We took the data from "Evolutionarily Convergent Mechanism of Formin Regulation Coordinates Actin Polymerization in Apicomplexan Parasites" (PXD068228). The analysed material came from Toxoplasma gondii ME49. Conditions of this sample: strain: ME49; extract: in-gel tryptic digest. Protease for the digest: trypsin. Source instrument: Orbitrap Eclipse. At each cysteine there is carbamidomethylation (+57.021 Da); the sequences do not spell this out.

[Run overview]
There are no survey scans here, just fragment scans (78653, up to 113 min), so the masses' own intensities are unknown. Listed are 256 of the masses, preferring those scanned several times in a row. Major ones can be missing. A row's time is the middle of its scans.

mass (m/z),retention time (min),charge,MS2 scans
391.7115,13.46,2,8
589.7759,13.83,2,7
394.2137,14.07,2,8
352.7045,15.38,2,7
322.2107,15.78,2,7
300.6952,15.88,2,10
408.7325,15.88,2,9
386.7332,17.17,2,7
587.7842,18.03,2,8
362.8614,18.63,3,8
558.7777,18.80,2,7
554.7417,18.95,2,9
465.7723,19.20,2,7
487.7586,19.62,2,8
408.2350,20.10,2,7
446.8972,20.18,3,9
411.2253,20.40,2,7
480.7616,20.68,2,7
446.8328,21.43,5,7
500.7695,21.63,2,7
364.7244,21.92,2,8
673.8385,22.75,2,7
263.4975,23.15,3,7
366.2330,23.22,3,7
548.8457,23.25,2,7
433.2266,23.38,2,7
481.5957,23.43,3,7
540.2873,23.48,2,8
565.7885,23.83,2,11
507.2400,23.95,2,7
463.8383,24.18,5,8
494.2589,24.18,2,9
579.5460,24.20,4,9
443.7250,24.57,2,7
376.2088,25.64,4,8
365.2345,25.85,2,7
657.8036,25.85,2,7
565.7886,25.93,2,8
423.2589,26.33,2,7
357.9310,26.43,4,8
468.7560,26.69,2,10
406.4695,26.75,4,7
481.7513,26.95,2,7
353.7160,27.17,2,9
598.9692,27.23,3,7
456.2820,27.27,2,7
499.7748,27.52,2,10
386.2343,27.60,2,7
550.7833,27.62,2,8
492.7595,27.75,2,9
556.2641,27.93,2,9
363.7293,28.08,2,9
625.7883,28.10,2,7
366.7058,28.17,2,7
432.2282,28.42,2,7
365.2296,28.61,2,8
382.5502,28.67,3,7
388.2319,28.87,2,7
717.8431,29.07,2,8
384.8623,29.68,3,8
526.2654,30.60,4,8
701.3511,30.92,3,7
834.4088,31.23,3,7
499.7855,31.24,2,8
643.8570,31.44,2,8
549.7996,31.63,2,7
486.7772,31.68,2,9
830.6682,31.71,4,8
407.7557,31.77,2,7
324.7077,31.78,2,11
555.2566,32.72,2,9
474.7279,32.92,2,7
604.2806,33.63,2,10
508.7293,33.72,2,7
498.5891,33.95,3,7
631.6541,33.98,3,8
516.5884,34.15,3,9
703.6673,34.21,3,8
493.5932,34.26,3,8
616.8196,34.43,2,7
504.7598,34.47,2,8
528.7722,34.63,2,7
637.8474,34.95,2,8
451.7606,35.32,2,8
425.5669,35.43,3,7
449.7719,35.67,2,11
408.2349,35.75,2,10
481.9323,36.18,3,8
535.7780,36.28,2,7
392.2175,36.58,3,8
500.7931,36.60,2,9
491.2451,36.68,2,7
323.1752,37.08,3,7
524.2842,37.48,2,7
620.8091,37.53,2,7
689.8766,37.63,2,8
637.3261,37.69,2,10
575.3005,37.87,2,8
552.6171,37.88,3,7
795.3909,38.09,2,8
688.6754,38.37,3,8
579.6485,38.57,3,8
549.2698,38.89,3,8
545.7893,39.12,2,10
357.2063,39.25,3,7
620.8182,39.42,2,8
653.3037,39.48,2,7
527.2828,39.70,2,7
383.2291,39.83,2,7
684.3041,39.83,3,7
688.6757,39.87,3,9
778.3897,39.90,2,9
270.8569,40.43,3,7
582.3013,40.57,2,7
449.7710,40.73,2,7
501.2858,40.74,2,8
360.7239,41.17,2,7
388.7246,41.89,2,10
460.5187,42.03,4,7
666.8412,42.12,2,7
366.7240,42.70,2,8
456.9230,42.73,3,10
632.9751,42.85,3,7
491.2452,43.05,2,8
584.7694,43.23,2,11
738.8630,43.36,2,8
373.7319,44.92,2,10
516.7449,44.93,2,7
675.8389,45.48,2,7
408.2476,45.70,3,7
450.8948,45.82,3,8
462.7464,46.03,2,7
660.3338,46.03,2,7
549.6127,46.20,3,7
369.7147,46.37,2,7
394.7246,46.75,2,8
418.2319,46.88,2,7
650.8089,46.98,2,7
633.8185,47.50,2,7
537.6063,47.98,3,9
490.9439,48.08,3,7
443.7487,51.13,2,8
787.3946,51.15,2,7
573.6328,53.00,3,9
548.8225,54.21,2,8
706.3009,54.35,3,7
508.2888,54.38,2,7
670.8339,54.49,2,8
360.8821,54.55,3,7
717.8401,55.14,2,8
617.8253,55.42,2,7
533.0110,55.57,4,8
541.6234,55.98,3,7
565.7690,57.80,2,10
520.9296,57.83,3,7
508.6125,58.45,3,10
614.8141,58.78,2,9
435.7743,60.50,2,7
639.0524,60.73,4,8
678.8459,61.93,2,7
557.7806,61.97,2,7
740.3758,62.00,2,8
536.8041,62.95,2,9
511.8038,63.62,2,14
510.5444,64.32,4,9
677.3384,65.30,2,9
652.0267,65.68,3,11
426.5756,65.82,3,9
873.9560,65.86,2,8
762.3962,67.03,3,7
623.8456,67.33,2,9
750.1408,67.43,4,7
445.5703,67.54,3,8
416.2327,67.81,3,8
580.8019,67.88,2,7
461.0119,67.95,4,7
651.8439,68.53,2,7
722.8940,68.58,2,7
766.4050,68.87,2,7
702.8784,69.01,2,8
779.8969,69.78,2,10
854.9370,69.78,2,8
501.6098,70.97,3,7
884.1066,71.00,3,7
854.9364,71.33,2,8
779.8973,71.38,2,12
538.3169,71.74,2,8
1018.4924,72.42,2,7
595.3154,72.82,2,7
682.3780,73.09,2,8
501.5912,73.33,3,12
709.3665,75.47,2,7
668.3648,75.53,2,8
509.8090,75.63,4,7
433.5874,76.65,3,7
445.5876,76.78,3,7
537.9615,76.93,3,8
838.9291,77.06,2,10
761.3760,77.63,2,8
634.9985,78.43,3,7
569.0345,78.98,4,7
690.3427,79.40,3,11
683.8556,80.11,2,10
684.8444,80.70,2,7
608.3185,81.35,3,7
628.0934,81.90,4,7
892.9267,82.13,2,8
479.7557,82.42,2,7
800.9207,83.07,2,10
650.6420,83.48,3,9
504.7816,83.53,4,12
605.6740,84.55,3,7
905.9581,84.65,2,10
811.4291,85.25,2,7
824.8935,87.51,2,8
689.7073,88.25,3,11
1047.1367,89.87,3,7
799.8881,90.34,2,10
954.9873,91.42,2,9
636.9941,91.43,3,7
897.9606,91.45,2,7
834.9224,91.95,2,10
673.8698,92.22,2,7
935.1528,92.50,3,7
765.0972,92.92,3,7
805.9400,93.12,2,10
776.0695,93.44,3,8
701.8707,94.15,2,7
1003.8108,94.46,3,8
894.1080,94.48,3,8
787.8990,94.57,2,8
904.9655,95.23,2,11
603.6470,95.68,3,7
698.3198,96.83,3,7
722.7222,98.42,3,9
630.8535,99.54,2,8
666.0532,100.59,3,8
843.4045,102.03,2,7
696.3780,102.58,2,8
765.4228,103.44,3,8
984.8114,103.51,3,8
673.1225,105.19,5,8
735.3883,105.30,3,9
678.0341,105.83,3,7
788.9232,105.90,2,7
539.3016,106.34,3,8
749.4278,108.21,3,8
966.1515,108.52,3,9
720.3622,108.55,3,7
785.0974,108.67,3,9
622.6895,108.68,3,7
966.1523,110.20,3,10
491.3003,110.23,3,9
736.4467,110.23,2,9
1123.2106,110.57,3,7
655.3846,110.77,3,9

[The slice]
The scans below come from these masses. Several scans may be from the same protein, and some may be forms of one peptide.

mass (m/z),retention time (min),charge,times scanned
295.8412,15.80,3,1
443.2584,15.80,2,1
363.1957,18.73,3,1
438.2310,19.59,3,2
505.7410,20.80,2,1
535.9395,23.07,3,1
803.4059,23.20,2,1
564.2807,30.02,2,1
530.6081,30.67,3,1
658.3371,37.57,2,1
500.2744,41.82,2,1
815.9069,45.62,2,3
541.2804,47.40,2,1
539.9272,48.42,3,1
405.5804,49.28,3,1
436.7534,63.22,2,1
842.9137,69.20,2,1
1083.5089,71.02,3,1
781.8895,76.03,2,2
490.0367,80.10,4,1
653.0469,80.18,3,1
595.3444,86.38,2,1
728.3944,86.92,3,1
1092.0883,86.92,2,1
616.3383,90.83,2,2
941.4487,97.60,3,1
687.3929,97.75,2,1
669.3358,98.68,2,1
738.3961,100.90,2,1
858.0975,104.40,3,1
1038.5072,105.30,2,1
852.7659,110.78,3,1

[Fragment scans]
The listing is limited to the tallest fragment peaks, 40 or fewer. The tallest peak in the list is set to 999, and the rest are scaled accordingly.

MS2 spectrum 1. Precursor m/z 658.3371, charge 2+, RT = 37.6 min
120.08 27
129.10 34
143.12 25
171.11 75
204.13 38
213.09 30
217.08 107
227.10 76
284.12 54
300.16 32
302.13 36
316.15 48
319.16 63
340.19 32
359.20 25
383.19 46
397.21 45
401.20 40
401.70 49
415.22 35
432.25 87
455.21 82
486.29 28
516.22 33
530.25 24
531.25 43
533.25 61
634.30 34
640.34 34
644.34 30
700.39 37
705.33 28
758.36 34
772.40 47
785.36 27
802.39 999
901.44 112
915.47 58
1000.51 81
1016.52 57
Annotation: a2 at 143.12, b2 at 171.11, int(AET-H2O) at 284.12, b3 at 300.16, int(AET) at 302.13, b4-H2O at 383.19, b4 at 401.20, y7(2+) at 401.70, y4-NH3 at 516.22, y4 at 533.25, y5 at 634.30, y6 at 705.33, y7-NH3 at 785.36, y7 at 802.39, y8 at 915.47, y9 at 1016.52
Call: VAETLPATPCTR - 99%
Further peaks fit a co-eluting peptide: SEVVEQLGDSPR, charge 2, m/z 658.33; its peaks: b2 at 217.08, b3 at 316.15, y3 at 359.20, b4 at 415.22, y5 at 531.25, y6 at 644.34, y7 at 772.40, y8 at 901.44, y9 at 1000.51

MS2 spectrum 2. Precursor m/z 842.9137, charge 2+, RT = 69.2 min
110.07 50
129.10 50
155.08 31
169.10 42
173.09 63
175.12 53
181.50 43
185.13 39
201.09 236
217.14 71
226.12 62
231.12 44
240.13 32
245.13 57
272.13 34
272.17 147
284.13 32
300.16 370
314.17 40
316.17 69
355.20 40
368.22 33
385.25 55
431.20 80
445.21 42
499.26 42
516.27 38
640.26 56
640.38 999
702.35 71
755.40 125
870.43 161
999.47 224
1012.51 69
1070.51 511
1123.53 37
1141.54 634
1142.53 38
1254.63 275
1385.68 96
Annotation: a2 at 173.09, y1 at 175.12, int(LA) at 185.13, b2 at 201.09, int(ML-CO) at 217.14, int(VM) at 231.12, int(ML) at 245.13, y2 at 272.17, b3 at 300.16, int(MLA) at 316.17, y3 at 385.25, b4 at 431.20, y6 at 640.38, y7 at 755.40, y8 at 870.43, y9 at 999.47, y10 at 1070.51, y11-H2O at 1123.53, y11 at 1141.54, y12 at 1254.63, y13 at 1385.68
Call: AEVMLAAEDDPSALPR - 99%

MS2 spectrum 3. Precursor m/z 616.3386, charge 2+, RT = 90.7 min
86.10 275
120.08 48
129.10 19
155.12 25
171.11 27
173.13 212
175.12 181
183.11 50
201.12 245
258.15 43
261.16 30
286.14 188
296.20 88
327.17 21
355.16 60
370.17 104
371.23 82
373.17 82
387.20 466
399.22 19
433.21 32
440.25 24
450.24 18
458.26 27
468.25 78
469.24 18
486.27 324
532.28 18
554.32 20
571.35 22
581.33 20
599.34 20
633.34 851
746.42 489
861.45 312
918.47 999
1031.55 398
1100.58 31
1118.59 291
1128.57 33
Annotation: Imm-L/I at 86.10, Imm-F at 120.08, int(LG) at 171.11, a2 at 173.13, y1 at 175.12, b2-H2O at 183.11, b2 at 201.12, int(SLG) at 258.15, int(IF) at 261.16, int(LGD) at 286.14, b3-H2O at 296.20, y3-NH3 at 370.17, b4 at 371.23, int(SLGD) at 373.17, y3 at 387.20, int(LGDI) at 399.22, int(GDIF) at 433.21, b5-H2O at 468.25, y4-NH3 at 469.24, y4 at 486.27, a6 at 571.35, b6-H2O at 581.33, b6 at 599.34, y5 at 633.34, y7 at 861.45, y8 at 918.47, y9 at 1031.55, y10-H2O at 1100.58, y10 at 1118.59
Call: LSLGDIFVPDR - 99%

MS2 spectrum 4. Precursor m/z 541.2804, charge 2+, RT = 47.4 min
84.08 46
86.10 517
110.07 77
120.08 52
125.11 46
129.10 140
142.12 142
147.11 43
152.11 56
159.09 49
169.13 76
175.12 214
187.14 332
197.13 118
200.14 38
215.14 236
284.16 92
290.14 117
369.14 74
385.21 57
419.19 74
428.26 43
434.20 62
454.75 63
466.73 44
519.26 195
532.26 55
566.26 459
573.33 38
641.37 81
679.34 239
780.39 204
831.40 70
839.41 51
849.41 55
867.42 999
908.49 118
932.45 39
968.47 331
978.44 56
Annotation: Imm-L/I at 86.10, Imm-F at 120.08, y1 at 175.12, a2 at 187.14, b2-H2O at 197.13, b2 at 215.14, b3-H2O at 284.16, y2 at 290.14, b4-H2O at 385.21, y3 at 419.19, y4 at 566.26, y5 at 679.34, y6 at 780.39, y7-H2O at 849.41, y7 at 867.42, y8 at 968.47
Call: LTSTIFEDR - 99%

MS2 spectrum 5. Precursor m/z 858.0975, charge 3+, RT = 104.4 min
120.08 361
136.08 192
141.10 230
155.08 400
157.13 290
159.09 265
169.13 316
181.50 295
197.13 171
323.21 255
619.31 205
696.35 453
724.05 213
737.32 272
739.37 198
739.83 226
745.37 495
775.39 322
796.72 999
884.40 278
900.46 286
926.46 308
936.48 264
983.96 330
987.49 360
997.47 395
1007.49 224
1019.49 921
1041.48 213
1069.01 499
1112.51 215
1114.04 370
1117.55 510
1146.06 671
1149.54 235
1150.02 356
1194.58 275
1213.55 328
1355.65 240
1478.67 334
Annotation: Imm-F at 120.08, int(PG) at 155.08, a2 at 157.13, int(PV-CO) at 169.13, int(PV) at 197.13, y6 at 737.32, y12(2+) at 739.83, y21(3+) at 796.72, y7 at 884.40, y15(2+) at 926.46, y16(2+) at 983.96, y17-CH4SO(2+) at 987.49, y8 at 997.47, y17(2+) at 1019.49, y18(2+) at 1069.01, y9 at 1112.51, y19(2+) at 1117.55, y20(2+) at 1146.06, y21(2+) at 1194.58, y10 at 1213.55, y12 at 1478.67
Call: IAPGPVADLFLHQTDLFDDNM[+15.9949]VK - 99%

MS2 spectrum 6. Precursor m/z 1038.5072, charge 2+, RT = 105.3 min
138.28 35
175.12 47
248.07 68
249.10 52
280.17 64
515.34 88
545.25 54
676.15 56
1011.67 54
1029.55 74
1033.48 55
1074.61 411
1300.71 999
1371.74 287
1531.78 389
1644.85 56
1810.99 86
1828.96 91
Annotation: y1 at 175.12, b2 at 248.07, y5 at 515.34, b5 at 545.25, y9 at 1074.61, y11 at 1300.71, y12 at 1371.74, y13 at 1531.78, y14 at 1644.85, y16 at 1828.96
Call: CSPSLCAPEPYWLGAVLR - 90%

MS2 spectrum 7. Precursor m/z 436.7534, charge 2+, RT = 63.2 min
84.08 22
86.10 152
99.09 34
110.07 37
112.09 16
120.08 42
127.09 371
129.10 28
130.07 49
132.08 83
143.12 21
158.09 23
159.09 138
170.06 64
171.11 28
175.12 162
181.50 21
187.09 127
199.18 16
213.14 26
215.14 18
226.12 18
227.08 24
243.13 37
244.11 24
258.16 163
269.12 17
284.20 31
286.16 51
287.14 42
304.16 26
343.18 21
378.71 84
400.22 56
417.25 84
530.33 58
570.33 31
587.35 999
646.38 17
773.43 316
Annotation: Imm-L/I at 86.10, Imm-R-NH3 at 112.09, int(GI-CO) at 143.12, y1-NH3 at 158.09, Imm-W at 159.09, int(GI) at 171.11, y1 at 175.12, int(LE-CO) at 215.14, int(LE) at 243.13, int(WG) at 244.11, a2 at 258.16, int(GIL) at 284.20, b2 at 286.16, y2-NH3 at 287.14, y2 at 304.16, b3 at 343.18, y6-NH3(2+) at 378.71, y3-NH3 at 400.22, y3 at 417.25, y4 at 530.33, y5-NH3 at 570.33, y5 at 587.35, y6 at 773.43
Call: VWGILER - 99%

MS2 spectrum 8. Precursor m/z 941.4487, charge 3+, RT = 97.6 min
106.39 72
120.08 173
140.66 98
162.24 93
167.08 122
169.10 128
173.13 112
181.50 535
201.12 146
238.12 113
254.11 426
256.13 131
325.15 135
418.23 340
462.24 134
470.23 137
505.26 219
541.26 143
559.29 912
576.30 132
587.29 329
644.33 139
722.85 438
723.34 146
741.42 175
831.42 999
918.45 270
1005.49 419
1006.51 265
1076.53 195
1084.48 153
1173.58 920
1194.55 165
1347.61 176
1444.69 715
Annotation: Imm-F at 120.08, int(AP) at 169.10, a2 at 173.13, b2 at 201.12, int(APS-H2O) at 238.12, int(APS) at 256.13, y4 at 418.23, y5 at 505.26, y6 at 576.30, y13(2+) at 587.29, b6 at 644.33, y16(2+) at 722.85, y9 at 831.42, y10 at 918.45, y11 at 1005.49, y12 at 1076.53, y13 at 1173.58, y16 at 1444.69
Call: SLQSLDWFGCLAPSSPASSPSAASPSSK - 90%

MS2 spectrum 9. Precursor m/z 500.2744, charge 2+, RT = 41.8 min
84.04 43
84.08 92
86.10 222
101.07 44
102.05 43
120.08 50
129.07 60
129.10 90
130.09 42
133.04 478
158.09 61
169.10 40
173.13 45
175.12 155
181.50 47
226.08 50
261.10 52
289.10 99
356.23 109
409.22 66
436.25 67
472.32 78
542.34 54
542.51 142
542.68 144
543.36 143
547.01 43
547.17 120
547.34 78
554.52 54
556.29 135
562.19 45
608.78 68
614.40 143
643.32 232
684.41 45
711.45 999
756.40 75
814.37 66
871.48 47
Annotation: Imm-L/I at 86.10, a2 at 101.07, b2 at 129.07, Imm-C(cam) at 133.04, y1-NH3 at 158.09, int(PA) at 169.10, y1 at 175.12, a3 at 261.10, b3 at 289.10, y7(2+) at 356.23, y8(2+) at 436.25, y4 at 472.32, y5 at 543.36, y6 at 614.40, y7 at 711.45, y8 at 871.48
Call: GACPAALALR - 99%
Further peaks fit a co-eluting peptide: ENISFYAR, charge 2, m/z 500.25; its peaks: y3 at 409.22, y4 at 556.29, y5 at 643.32, y6 at 756.40

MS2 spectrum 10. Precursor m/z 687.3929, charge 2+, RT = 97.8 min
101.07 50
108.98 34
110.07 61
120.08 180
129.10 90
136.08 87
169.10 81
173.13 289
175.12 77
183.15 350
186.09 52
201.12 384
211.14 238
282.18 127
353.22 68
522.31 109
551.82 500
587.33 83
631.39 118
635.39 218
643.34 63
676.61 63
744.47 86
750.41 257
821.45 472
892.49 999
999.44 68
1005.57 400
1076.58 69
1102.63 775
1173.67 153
Annotation: Imm-F at 120.08, int(AP) at 169.10, a2 at 173.13, y1 at 175.12, int(PL-CO) at 183.15, b2 at 201.12, int(PL) at 211.14, int(LAP) at 282.18, int(APLA) at 353.22, y4 at 522.31, y10(2+) at 551.82, y11(2+) at 587.33, y5 at 635.39, y6 at 750.41, y7 at 821.45, y8 at 892.49, y9 at 1005.57, y10 at 1102.63, y11 at 1173.67
Call: SLAPLAADIFLSR - 99%

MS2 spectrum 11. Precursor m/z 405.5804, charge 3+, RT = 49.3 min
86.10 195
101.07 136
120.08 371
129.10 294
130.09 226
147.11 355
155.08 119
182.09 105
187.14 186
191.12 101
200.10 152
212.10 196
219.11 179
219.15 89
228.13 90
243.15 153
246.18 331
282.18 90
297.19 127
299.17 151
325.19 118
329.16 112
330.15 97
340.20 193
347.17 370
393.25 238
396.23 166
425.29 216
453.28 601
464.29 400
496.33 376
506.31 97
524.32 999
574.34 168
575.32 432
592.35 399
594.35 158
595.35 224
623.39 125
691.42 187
Annotation: Imm-L/I at 86.10, Imm-Q at 101.07, Imm-F at 120.08, y1-H2O at 129.10, y1-NH3 at 130.09, y1 at 147.11, int(GP) at 155.08, int(AF-CO) at 191.12, int(QA) at 200.10, int(GGP) at 212.10, int(AF) at 219.11, int(VQ) at 228.13, b3 at 243.15, y2 at 246.18, int(PLA) at 282.18, int(AVQ) at 299.17, int(GGPL) at 325.19, b4 at 340.20, int(QAF) at 347.17, y3 at 393.25, a5 at 425.29, b5 at 453.28, y4 at 464.29, a6 at 496.33, b6-H2O at 506.31, b6 at 524.32, y5-NH3 at 575.32, y5 at 592.35, b7 at 623.39, y6 at 691.42
Call: KGGPLAVQAFVK - 99%

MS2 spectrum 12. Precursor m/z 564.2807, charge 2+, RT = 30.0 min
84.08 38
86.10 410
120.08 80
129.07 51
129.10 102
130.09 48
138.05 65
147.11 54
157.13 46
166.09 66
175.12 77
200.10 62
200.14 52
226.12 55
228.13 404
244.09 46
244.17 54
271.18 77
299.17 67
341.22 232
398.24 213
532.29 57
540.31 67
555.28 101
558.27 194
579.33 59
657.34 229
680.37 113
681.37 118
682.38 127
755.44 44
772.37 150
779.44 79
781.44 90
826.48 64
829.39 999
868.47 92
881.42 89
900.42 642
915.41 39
Annotation: Imm-K-NH3 at 84.08, Imm-L/I at 86.10, int(AG) at 129.07, y1-H2O at 129.10, y1-NH3 at 130.09, y1 at 147.11, a3 at 200.14, b3 at 228.13, int(AGD) at 244.09, y2 at 244.17, a4 at 271.18, b4 at 299.17, y3 at 341.22, y4 at 398.24, y5 at 558.27, y6 at 657.34, y7 at 772.37, y8 at 829.39, y9 at 900.42
Call: GGLAGDVCGPPK - 99%

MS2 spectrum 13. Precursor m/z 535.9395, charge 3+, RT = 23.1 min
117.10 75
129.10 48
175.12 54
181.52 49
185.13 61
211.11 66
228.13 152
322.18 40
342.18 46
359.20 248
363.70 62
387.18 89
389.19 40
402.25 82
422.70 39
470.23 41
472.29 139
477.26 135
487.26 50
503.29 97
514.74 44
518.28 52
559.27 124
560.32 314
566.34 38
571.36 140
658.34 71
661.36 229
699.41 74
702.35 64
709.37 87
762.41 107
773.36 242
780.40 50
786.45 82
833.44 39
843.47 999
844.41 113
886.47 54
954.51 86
Annotation: y1 at 175.12, y7-H2O(2+) at 322.18, b7(2+) at 387.18, y4 at 402.25, b8(2+) at 422.70, int(PGTVD) at 470.23, y5 at 503.29, b10-H2O(2+) at 514.74, b5 at 559.27, y6 at 560.32, b6 at 658.34, y7 at 661.36, b7-CH4SO at 709.37, y8 at 762.41, b7 at 773.36, b8-CH4SO at 780.40, y9 at 833.44, b8 at 844.41
Call: M[+15.9949]RPGTVDATTGTGLGR - 99%
Further peaks fit a co-eluting peptide: VQGSQVLPSR, charge 2, m/z 535.80; its peaks: b2 at 228.13, y3 at 359.20, y4 at 472.29, y5 at 571.36, y6 at 699.41, y7 at 786.45, y8 at 843.47

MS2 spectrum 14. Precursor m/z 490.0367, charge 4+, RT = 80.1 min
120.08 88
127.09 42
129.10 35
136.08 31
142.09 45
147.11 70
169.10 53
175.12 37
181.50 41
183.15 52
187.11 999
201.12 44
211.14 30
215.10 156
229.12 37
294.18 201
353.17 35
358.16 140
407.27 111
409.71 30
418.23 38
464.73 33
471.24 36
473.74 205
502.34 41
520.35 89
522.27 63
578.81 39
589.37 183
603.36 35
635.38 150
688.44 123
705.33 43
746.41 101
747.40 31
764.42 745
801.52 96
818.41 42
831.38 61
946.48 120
Annotation: y1 at 175.12, b6(2+) at 353.17, b7(2+) at 409.71, b8-H2O(2+) at 464.73, b4-H2O at 471.24, b8(2+) at 473.74, y4 at 502.34, b9(2+) at 522.27, b10(2+) at 578.81, y5 at 589.37, y6 at 688.44, b6 at 705.33, y7 at 801.52, b7 at 818.41, b8 at 946.48
Call: IHHTTDLQPLLVSTILR - 99%
Further peaks fit a co-eluting peptide: DVEDILFK, charge 2, m/z 489.76; its peaks: y1 at 147.11, b2 at 215.10, y2 at 294.18, y3 at 407.27, y4 at 520.35, y5 at 635.38, y6 at 764.42

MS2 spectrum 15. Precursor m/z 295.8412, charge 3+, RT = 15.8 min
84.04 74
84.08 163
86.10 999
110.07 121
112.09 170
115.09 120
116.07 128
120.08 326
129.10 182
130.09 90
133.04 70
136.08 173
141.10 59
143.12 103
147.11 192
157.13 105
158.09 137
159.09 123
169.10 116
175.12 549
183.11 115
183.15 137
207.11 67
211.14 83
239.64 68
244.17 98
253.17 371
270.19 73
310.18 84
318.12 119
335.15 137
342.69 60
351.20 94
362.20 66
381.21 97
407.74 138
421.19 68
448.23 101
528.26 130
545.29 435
Annotation: Imm-L/I at 86.10, Imm-R-NH3 at 112.09, Imm-C(cam) at 133.04, a2 at 157.13, y1-NH3 at 158.09, y1 at 175.12, int(PL-CO) at 183.15, int(PL) at 211.14, int(LR) at 270.19, y2-NH3 at 318.12, y2 at 335.15, y5-NH3(2+) at 342.69, y5(2+) at 351.20, y6(2+) at 407.74, y3 at 448.23, y4-NH3 at 528.26, y4 at 545.29
Call: ALRPLCR - 99%

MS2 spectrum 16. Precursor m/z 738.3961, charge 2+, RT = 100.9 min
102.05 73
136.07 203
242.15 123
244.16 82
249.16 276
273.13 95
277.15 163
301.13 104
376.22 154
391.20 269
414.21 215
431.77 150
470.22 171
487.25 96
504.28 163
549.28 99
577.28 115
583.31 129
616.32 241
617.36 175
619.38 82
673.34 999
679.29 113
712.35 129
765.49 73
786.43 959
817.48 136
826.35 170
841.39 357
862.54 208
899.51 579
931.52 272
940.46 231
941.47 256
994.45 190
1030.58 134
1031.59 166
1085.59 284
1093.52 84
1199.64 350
Annotation: Imm-Y at 136.07, a2 at 249.16, int(NW-CO) at 273.13, b2 at 277.15, int(NW) at 301.13, b3 at 391.20, int(INW) at 414.21, a4 at 549.28, b4 at 577.28, y5 at 616.32, y6 at 673.34, y7 at 786.43, y8 at 899.51, y9 at 1085.59, y10 at 1199.64
Call: YINWLLGPLCAR - 99%

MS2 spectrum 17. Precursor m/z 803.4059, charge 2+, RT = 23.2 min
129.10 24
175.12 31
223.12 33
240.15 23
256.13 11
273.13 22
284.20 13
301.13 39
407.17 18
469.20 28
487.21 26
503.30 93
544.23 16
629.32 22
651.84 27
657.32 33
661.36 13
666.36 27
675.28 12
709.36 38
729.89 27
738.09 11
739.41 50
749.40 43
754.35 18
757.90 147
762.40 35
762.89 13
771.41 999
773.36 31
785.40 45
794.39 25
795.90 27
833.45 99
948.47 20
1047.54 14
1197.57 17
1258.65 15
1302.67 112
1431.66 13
Same neutral mass as scan 13, in a different charge state and at about the same time. Recurring here: scan 13's b7, y1, y5, y7, y8 and y9.
Annotation: y1 at 175.12, b2-CH4SO at 240.15, int(PGT) at 256.13, y5 at 503.30, y14(2+) at 651.84, y7 at 661.36, b7-CH4SO at 709.36, y15(2+) at 729.89, y8 at 762.40, parent-CH4SO(2+) at 771.41, b7 at 773.36, parent-H2O(2+) at 794.39, y9 at 833.45, y10 at 948.47, y11 at 1047.54, y14 at 1302.67, b15 at 1431.66
Call: M[+15.9949]RPGTVDATTGTGLGR - 99%

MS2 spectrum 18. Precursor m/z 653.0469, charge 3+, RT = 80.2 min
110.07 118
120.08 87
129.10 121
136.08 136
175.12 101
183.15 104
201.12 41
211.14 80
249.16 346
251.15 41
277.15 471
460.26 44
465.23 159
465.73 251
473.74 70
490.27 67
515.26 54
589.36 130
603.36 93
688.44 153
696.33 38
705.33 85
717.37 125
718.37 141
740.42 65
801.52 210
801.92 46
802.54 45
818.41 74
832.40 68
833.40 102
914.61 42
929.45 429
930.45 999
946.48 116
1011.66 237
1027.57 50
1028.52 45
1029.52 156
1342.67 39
Same neutral mass as scan 14, at another charge and at about the same time. Recurring here: scan 14's b6, b7, b8, b8(2+), y1, y5, y6 and y7.
Annotation: Imm-H at 110.07, y1 at 175.12, b2 at 251.15, b8-NH3(2+) at 465.23, b8(2+) at 473.74, y5 at 589.36, y6 at 688.44, b6 at 705.33, y7 at 801.52, b7 at 818.41, y8 at 914.61, b8-NH3 at 929.45, b8 at 946.48, y9 at 1011.66
Call: IHHTTDLQPLLVSTILR - 99%

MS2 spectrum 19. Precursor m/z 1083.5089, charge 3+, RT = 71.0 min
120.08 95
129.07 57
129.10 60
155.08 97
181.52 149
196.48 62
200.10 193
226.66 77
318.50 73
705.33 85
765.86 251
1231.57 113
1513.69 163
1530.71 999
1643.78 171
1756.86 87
Annotation: Imm-F at 120.08, b2 at 129.07, y1-H2O at 129.10, b3 at 200.10, y14(2+) at 765.86, y11 at 1231.57, y14-NH3 at 1513.69, y14 at 1530.71, y15 at 1643.78, y16 at 1756.86
Call: GAAAGETTEAGDGVSAFLLPSDEKENQEAANAK - 60%; else other - 40%

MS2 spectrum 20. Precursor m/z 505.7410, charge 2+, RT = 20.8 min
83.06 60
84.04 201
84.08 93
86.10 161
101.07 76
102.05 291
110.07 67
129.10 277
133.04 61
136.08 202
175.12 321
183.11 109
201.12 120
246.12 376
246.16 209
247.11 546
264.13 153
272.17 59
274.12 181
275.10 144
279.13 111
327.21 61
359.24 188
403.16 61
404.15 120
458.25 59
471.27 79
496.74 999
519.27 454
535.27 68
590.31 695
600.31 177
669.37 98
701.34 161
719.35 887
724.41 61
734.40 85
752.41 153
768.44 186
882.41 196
Annotation: Imm-E-H2O at 84.04, Imm-L/I at 86.10, a1 at 101.07, Imm-E at 102.05, Imm-C(cam) at 133.04, Imm-Y at 136.08, y1 at 175.12, y2 at 246.16, a2 at 264.13, b2-H2O at 274.12, b2-NH3 at 275.10, y3 at 359.24, b3-H2O at 403.16, b3-NH3 at 404.15, parent-H2O(2+) at 496.74, y4 at 519.27, y5 at 590.31, y6-H2O at 701.34, y6 at 719.35, y7 at 882.41
Call: QYEACLAR - 99%

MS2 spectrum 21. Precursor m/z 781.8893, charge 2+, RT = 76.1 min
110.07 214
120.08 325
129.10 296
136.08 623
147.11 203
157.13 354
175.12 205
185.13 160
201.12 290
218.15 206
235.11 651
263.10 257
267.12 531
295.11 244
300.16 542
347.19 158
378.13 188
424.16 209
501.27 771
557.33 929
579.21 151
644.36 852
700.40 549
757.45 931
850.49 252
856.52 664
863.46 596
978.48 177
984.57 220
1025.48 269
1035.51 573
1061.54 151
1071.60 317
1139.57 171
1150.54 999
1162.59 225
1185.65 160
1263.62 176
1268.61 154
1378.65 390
Annotation: Imm-F at 120.08, y1-H2O at 129.10, y1 at 147.11, y2-NH3 at 201.12, y2 at 218.15, a2 at 235.11, b2 at 263.10, y3 at 347.19, b3 at 378.13, y5 at 557.33, b5 at 579.21, y6 at 644.36, y7 at 757.45, y8 at 856.52, y9 at 984.57, y10 at 1071.60, y11 at 1185.65
Call: DFDNSQVLSPLEAK - 99%

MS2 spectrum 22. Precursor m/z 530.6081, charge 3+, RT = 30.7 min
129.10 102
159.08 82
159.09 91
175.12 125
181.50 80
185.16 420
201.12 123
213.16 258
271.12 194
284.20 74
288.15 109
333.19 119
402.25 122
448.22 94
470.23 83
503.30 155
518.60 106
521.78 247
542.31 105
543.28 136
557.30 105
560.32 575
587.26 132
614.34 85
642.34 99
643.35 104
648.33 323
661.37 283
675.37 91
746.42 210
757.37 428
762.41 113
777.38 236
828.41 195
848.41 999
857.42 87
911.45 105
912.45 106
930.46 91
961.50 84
Against scan 13, the neutral mass is about 15.99 Da lighter. The peaks in common include that scan's y1, y4, y5, y6, y7 and y8. Shifted by that mass: that scan's b6 to 642.34, b7 to 757.37, b8 to 828.41.
Annotation: int(GT) at 159.08, y1 at 175.12, int(TV) at 201.12, b2-NH3 at 271.12, b2 at 288.15, y4 at 402.25, int(PGTVD) at 470.23, y5 at 503.30, y6-H2O at 542.31, y6 at 560.32, a6 at 614.34, b6 at 642.34, y7-H2O at 643.35, y7 at 661.37, b7 at 757.37, y8 at 762.41, b8 at 828.41, b9-H2O at 911.45, b9-H2O iso1 at 912.45
Call: MRPGTVDATTGTGLGR - 99%

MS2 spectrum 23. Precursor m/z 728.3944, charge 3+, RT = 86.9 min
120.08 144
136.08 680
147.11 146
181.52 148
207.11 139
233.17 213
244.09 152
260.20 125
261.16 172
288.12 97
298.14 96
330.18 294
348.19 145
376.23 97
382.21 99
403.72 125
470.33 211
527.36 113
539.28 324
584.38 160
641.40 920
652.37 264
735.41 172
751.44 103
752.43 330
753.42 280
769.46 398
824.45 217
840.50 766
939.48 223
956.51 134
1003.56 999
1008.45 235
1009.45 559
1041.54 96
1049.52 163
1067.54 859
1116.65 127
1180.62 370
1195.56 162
Annotation: Imm-Y at 136.08, y1 at 147.11, int(DQ) at 244.09, y2 at 260.20, int(TAD) at 288.12, int(PEA) at 298.14, int(IYA) at 348.19, y4 at 470.33, y5 at 527.36, b6 at 539.28, y6 at 584.38, y7 at 641.40, b7 at 652.37, b8-H2O at 735.41, y8-NH3 at 752.43, y8 at 769.46, b9 at 824.45, y9 at 840.50, b10 at 939.48, y10 at 1003.56, b11-H2O at 1049.52, b11 at 1067.54, y11 at 1116.65, b12 at 1180.62
Call: LPEAGALTADQIYAQGGGPLLK - 98%

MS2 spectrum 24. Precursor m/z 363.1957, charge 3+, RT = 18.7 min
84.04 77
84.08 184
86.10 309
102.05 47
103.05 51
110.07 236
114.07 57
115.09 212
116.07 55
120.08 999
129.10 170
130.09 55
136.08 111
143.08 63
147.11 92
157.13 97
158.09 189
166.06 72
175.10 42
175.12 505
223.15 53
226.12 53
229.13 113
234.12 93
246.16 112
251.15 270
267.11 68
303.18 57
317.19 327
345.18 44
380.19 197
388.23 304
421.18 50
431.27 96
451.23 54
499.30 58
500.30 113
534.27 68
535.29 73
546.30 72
Annotation: Imm-E-H2O at 84.04, Imm-L/I at 86.10, Imm-E at 102.05, Imm-H at 110.07, int(AA-CO) at 115.09, Imm-F at 120.08, int(AA) at 143.08, y1-NH3 at 158.09, y1 at 175.12, a2 at 223.15, b4(2+) at 226.12, y2-NH3 at 229.13, y2 at 246.16, b2 at 251.15, int(HE) at 267.11, y3 at 317.19, b3 at 380.19, y4 at 388.23, b4 at 451.23, b5-H2O at 534.27
Call: LHEATFAAAR via the M+1 peak - 90%

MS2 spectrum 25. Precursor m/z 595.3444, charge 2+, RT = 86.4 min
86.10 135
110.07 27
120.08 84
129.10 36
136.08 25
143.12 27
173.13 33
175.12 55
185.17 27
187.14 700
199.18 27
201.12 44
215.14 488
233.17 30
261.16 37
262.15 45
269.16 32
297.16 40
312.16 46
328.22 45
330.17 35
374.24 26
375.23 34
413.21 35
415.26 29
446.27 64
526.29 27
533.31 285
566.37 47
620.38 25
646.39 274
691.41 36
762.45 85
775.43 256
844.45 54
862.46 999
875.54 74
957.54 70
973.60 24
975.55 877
Annotation: Imm-L/I at 86.10, int(LS-CO) at 173.13, y1 at 175.12, a2 at 187.14, int(LS) at 201.12, b2 at 215.14, y2 at 262.15, int(LSE-H2O) at 312.16, b3 at 328.22, int(LSE) at 330.17, y3 at 375.23, b4 at 415.26, y4 at 446.27, b5-H2O at 526.29, y5 at 533.31, y6 at 646.39, y7 at 775.43, y8-H2O at 844.45, y8 at 862.46, y9-H2O at 957.54, y9 at 975.55
Call: TLLSEISALSR - 99%

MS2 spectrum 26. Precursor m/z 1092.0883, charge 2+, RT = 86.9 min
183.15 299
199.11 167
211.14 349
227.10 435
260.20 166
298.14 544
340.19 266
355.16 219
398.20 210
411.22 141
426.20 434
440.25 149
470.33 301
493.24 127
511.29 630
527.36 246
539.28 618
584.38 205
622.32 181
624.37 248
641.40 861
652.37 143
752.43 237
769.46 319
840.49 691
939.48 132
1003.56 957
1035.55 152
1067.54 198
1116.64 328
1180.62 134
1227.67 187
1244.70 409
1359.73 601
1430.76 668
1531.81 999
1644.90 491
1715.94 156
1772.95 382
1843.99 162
Same neutral mass as scan 23, at another charge and at about the same time. Shared peaks include scan 23's y4, y5, y6, y7, y8, y9, y10 and y11.
Annotation: a2 at 183.15, int(PE-CO) at 199.11, b2 at 211.14, int(PE) at 227.10, y2 at 260.20, int(PEA) at 298.14, b3 at 340.19, int(PEAG) at 355.16, b4 at 411.22, int(PEAGA) at 426.20, y4 at 470.33, a6 at 511.29, y5 at 527.36, b6 at 539.28, y6 at 584.38, y7-NH3 at 624.37, y7 at 641.40, b7 at 652.37, y8-NH3 at 752.43, y8 at 769.46, y9 at 840.49, b10 at 939.48, y10 at 1003.56, y21(2+) at 1035.55, b11 at 1067.54, y11 at 1116.64, b12 at 1180.62, y12-NH3 at 1227.67, y12 at 1244.70, y13 at 1359.73, y14 at 1430.76, y15 at 1531.81, y16 at 1644.90, y17 at 1715.94, y18 at 1772.95, y19 at 1843.99
Call: LPEAGALTADQIYAQGGGPLLK - 99%

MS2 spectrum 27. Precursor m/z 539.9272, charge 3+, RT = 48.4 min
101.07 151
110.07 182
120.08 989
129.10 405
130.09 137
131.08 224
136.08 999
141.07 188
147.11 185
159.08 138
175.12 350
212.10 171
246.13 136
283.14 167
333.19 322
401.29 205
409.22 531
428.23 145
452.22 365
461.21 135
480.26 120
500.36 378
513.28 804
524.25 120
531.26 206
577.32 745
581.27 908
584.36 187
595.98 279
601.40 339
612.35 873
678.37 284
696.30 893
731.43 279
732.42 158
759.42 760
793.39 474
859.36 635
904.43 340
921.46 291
Annotation: a1 at 101.07, Imm-F at 120.08, Imm-Y at 136.08, y1 at 175.12, y3 at 409.22, b4 at 513.28, y4 at 524.25, y5 at 581.27, a5 at 584.36, b5 at 612.35, y6 at 696.30, b6 at 759.42, y7 at 859.36
Call: QRVEVFYDGDYAR - 99%

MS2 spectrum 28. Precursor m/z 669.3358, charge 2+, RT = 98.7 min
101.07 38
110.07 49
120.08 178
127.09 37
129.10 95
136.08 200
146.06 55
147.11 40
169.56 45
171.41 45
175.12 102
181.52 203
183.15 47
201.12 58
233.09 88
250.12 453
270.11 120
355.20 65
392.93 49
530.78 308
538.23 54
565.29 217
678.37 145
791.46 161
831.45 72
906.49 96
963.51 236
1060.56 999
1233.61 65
Annotation: Imm-F at 120.08, Imm-Y at 136.08, y1 at 175.12, a2 at 250.12, int(PGD) at 270.11, y9(2+) at 530.78, y4 at 565.29, y5 at 678.37, y6 at 791.46, y7 at 906.49, y8 at 963.51, y9 at 1060.56
Call: NYPGDLLGFWR - 99%

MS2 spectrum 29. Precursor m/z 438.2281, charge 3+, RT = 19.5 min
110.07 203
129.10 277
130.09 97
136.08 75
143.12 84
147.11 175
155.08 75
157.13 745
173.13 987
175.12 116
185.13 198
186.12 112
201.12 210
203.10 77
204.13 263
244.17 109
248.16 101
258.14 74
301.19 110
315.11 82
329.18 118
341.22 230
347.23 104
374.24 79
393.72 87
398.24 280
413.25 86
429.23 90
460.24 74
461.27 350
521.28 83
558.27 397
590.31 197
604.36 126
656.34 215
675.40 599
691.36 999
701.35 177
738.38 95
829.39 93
Compared with scan 12, the neutral mass is about 185.12 Da heavier. The peaks in common include scan 12's y1, y2, y3, y4, y5 and y8. Moved by the same mass: that scan's b3 to 413.25 (b5 here).
Annotation: y1-H2O at 129.10, y1-NH3 at 130.09, y1 at 147.11, b2 at 186.12, y2 at 244.17, int(CGP) at 315.11, y3 at 341.22, y4 at 398.24, b5 at 413.25, y5 at 558.27, b8 at 656.34, b9-NH3 at 738.38, y8 at 829.39
Call: GKGGLAGDVCGPPK - 99%
Further peaks fit a co-eluting peptide: ALTESGLGK, charge 2, m/z 438.25; its peaks: b2 at 185.13, y2 at 204.13, y4 at 374.24, y5 at 461.27, y6 at 590.31, y7 at 691.36

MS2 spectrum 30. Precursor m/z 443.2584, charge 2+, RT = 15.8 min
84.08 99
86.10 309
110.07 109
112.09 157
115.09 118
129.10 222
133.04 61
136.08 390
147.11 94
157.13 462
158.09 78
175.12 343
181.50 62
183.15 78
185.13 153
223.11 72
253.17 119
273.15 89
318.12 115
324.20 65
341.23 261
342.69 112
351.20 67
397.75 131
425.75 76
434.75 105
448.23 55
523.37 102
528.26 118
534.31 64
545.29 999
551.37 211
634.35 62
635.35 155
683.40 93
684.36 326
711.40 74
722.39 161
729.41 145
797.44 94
Same neutral mass as scan 15, at another charge and at about the same time. The peaks in common include scan 15's y1, y3, y4 and y5(2+).
Annotation: Imm-L/I at 86.10, Imm-R-NH3 at 112.09, Imm-C(cam) at 133.04, a2 at 157.13, y1-NH3 at 158.09, y1 at 175.12, b2 at 185.13, y4(2+) at 273.15, y2-NH3 at 318.12, b3-NH3 at 324.20, b3 at 341.23, y5-NH3(2+) at 342.69, y5(2+) at 351.20, parent-NH3(2+) at 434.75, y3 at 448.23, a5 at 523.37, y4-NH3 at 528.26, y4 at 545.29, b5 at 551.37, a6 at 683.40, y5-NH3 at 684.36, b6 at 711.40, y6-NH3 at 797.44
Call: ALRPLCR - 99%

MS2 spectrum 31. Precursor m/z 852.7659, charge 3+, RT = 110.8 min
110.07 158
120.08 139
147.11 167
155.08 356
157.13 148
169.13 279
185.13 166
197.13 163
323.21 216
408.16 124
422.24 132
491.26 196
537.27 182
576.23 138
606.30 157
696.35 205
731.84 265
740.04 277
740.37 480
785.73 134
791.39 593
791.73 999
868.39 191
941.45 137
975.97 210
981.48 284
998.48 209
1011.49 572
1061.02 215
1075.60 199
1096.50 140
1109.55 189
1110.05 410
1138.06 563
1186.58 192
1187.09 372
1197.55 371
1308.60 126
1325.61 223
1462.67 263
Relative to scan 5, the neutral mass is about 15.99 Da lighter. Shifted by that mass: that scan's y7 to 868.39, y8 to 981.48, y9 to 1096.50, y10 to 1197.55, y12 to 1462.67.
Annotation: Imm-H at 110.07, Imm-F at 120.08, y1 at 147.11, int(PG) at 155.08, a2 at 157.13, int(PV-CO) at 169.13, b2 at 185.13, int(PV) at 197.13, int(PGPVA) at 422.24, y4 at 491.26, int(PGPVAD) at 537.27, y5 at 606.30, y12(2+) at 731.84, y21(3+) at 791.39, y21(3+) iso1 at 791.73, y7 at 868.39, y16(2+) at 975.97, y8 at 981.48, y17(2+) at 1011.49, y18(2+) at 1061.02, y9 at 1096.50, y19(2+) at 1109.55, y19(2+) iso1 at 1110.05, y20(2+) at 1138.06, y21(2+) at 1186.58, y21(2+) iso1 at 1187.09, y10 at 1197.55, y11-NH3 at 1308.60, y11 at 1325.61, y12 at 1462.67
Call: IAPGPVADLFLHQTDLFDDNMVK - 99%

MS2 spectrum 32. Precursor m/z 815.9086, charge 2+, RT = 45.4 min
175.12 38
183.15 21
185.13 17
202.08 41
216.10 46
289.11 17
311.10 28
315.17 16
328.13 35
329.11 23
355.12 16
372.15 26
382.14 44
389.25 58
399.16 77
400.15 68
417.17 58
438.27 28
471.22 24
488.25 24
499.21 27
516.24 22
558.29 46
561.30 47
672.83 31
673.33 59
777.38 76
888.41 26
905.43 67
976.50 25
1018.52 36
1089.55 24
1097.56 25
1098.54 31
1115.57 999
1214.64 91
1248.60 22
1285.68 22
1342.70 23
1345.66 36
Annotation: y1 at 175.12, b2 at 202.08, int(QS) at 216.10, b3 at 289.11, int(SGAV) at 315.17, b4-H2O at 328.13, b4-NH3 at 329.11, y3 at 389.25, b5-H2O at 399.16, b5-NH3 at 400.15, b5 at 417.17, int(VPLQ) at 438.27, a6 at 488.25, b6-NH3 at 499.21, b6 at 516.24, y10(2+) at 558.29, y5 at 561.30, y7 at 777.38, y8-NH3 at 888.41, y8 at 905.43, y9 at 1018.52, y10-H2O at 1097.56, y10-NH3 at 1098.54, y10 at 1115.57, y11 at 1214.64, y12 at 1285.68, y13 at 1342.70
Call: SNSGAVPLQSEGDTLR - 99%

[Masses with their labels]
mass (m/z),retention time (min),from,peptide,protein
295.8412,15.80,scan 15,ALRPLCR,Transcription factor/nuclear export subunit 2 (S8F4P7)
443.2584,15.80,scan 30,ALRPLCR,Transcription factor/nuclear export subunit 2 (S8F4P7)
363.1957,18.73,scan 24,LHEATFAAAR via the M+1 peak,ROP5
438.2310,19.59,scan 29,GKGGLAGDVCGPPK,Transcription factor/nuclear export subunit 2 (S8F4P7)
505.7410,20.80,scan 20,QYEACLAR,Transcription factor/nuclear export subunit 2 (S8F4P7)
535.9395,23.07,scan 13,M[+15.9949]RPGTVDATTGTGLGR,Transcription factor/nuclear export subunit 2 (S8F4P7)
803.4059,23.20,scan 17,M[+15.9949]RPGTVDATTGTGLGR,Transcription factor/nuclear export subunit 2 (S8F4P7)
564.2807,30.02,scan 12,GGLAGDVCGPPK,Transcription factor/nuclear export subunit 2 (S8F4P7)
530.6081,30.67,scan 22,MRPGTVDATTGTGLGR,Transcription factor/nuclear export subunit 2 (S8F4P7)
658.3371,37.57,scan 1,VAETLPATPCTR,Transcription factor/nuclear export subunit 2 (S8F4P7)
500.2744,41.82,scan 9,GACPAALALR,Transcription factor/nuclear export subunit 2 (S8F4P7)
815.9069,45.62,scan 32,SNSGAVPLQSEGDTLR,Transcription factor/nuclear export subunit 2 (S8F4P7)
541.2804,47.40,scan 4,LTSTIFEDR,Transcription factor/nuclear export subunit 2 (S8F4P7)
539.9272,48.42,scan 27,QRVEVFYDGDYAR,Transcription factor/nuclear export subunit 2 (S8F4P7)
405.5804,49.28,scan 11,KGGPLAVQAFVK,Transcription factor/nuclear export subunit 2 (S8F4P7)
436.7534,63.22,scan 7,VWGILER,Transcription factor/nuclear export subunit 2 (S8F4P7)
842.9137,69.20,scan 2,AEVMLAAEDDPSALPR,Transcription factor/nuclear export subunit 2 (S8F4P7)
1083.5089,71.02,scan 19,GAAAGETTEAGDGVSAFLLPSDEKENQEAANAK (uncertain),"Transcription factor/nuclear export subunit 2 (S8F4P7), if the peptide is right"
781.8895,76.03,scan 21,DFDNSQVLSPLEAK,Transcription factor/nuclear export subunit 2 (S8F4P7)
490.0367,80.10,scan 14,IHHTTDLQPLLVSTILR,Transcription factor/nuclear export subunit 2 (S8F4P7)
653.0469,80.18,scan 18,IHHTTDLQPLLVSTILR,Transcription factor/nuclear export subunit 2 (S8F4P7)
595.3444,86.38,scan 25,TLLSEISALSR,Transcription factor/nuclear export subunit 2 (S8F4P7)
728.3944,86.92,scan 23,LPEAGALTADQIYAQGGGPLLK,Transcription factor/nuclear export subunit 2 (S8F4P7)
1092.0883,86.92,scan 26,LPEAGALTADQIYAQGGGPLLK,Transcription factor/nuclear export subunit 2 (S8F4P7)
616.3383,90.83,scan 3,LSLGDIFVPDR,Transcription factor/nuclear export subunit 2 (S8F4P7)
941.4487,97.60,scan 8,SLQSLDWFGCLAPSSPASSPSAASPSSK,Transcription factor/nuclear export subunit 2 (S8F4P7)
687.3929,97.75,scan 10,SLAPLAADIFLSR,Transcription factor/nuclear export subunit 2 (S8F4P7)
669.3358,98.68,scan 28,NYPGDLLGFWR,Transcription factor/nuclear export subunit 2 (S8F4P7)
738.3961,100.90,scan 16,YINWLLGPLCAR,Transcription factor/nuclear export subunit 2 (S8F4P7)
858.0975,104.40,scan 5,IAPGPVADLFLHQTDLFDDNM[+15.9949]VK,Transcription factor/nuclear export subunit 2 (S8F4P7)
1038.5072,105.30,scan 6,CSPSLCAPEPYWLGAVLR,Transcription factor/nuclear export subunit 2 (S8F4P7)
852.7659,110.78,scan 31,IAPGPVADLFLHQTDLFDDNMVK,Transcription factor/nuclear export subunit 2 (S8F4P7)

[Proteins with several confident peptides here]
- Scans 1, 2, 3, 4, 5, 6, 7, 8, 9, 10, 11, 12, 13, 14, 15, 16, 17, 18, 20, 21, 22, 23, 25, 26, 27, 28, 29, 30, 31 and 32: 24 peptides of Transcription factor/nuclear export subunit 2 (TGME49_270930, S8F4P7). These scans cover residues 1017-1028, 1043-1065, 1070-1087, 1168-1183, 1295-1301, 1344-1352, 1359-1392, 1400-1412, 1432-1445, 1460-1476, 1480-1493, 1515-1525, 1543-1580, 1595-1604, 1623-1635, 1788-1806, 1876-1903 and 2022-2045 of its 3000 residues. Scan 19 may belong here too.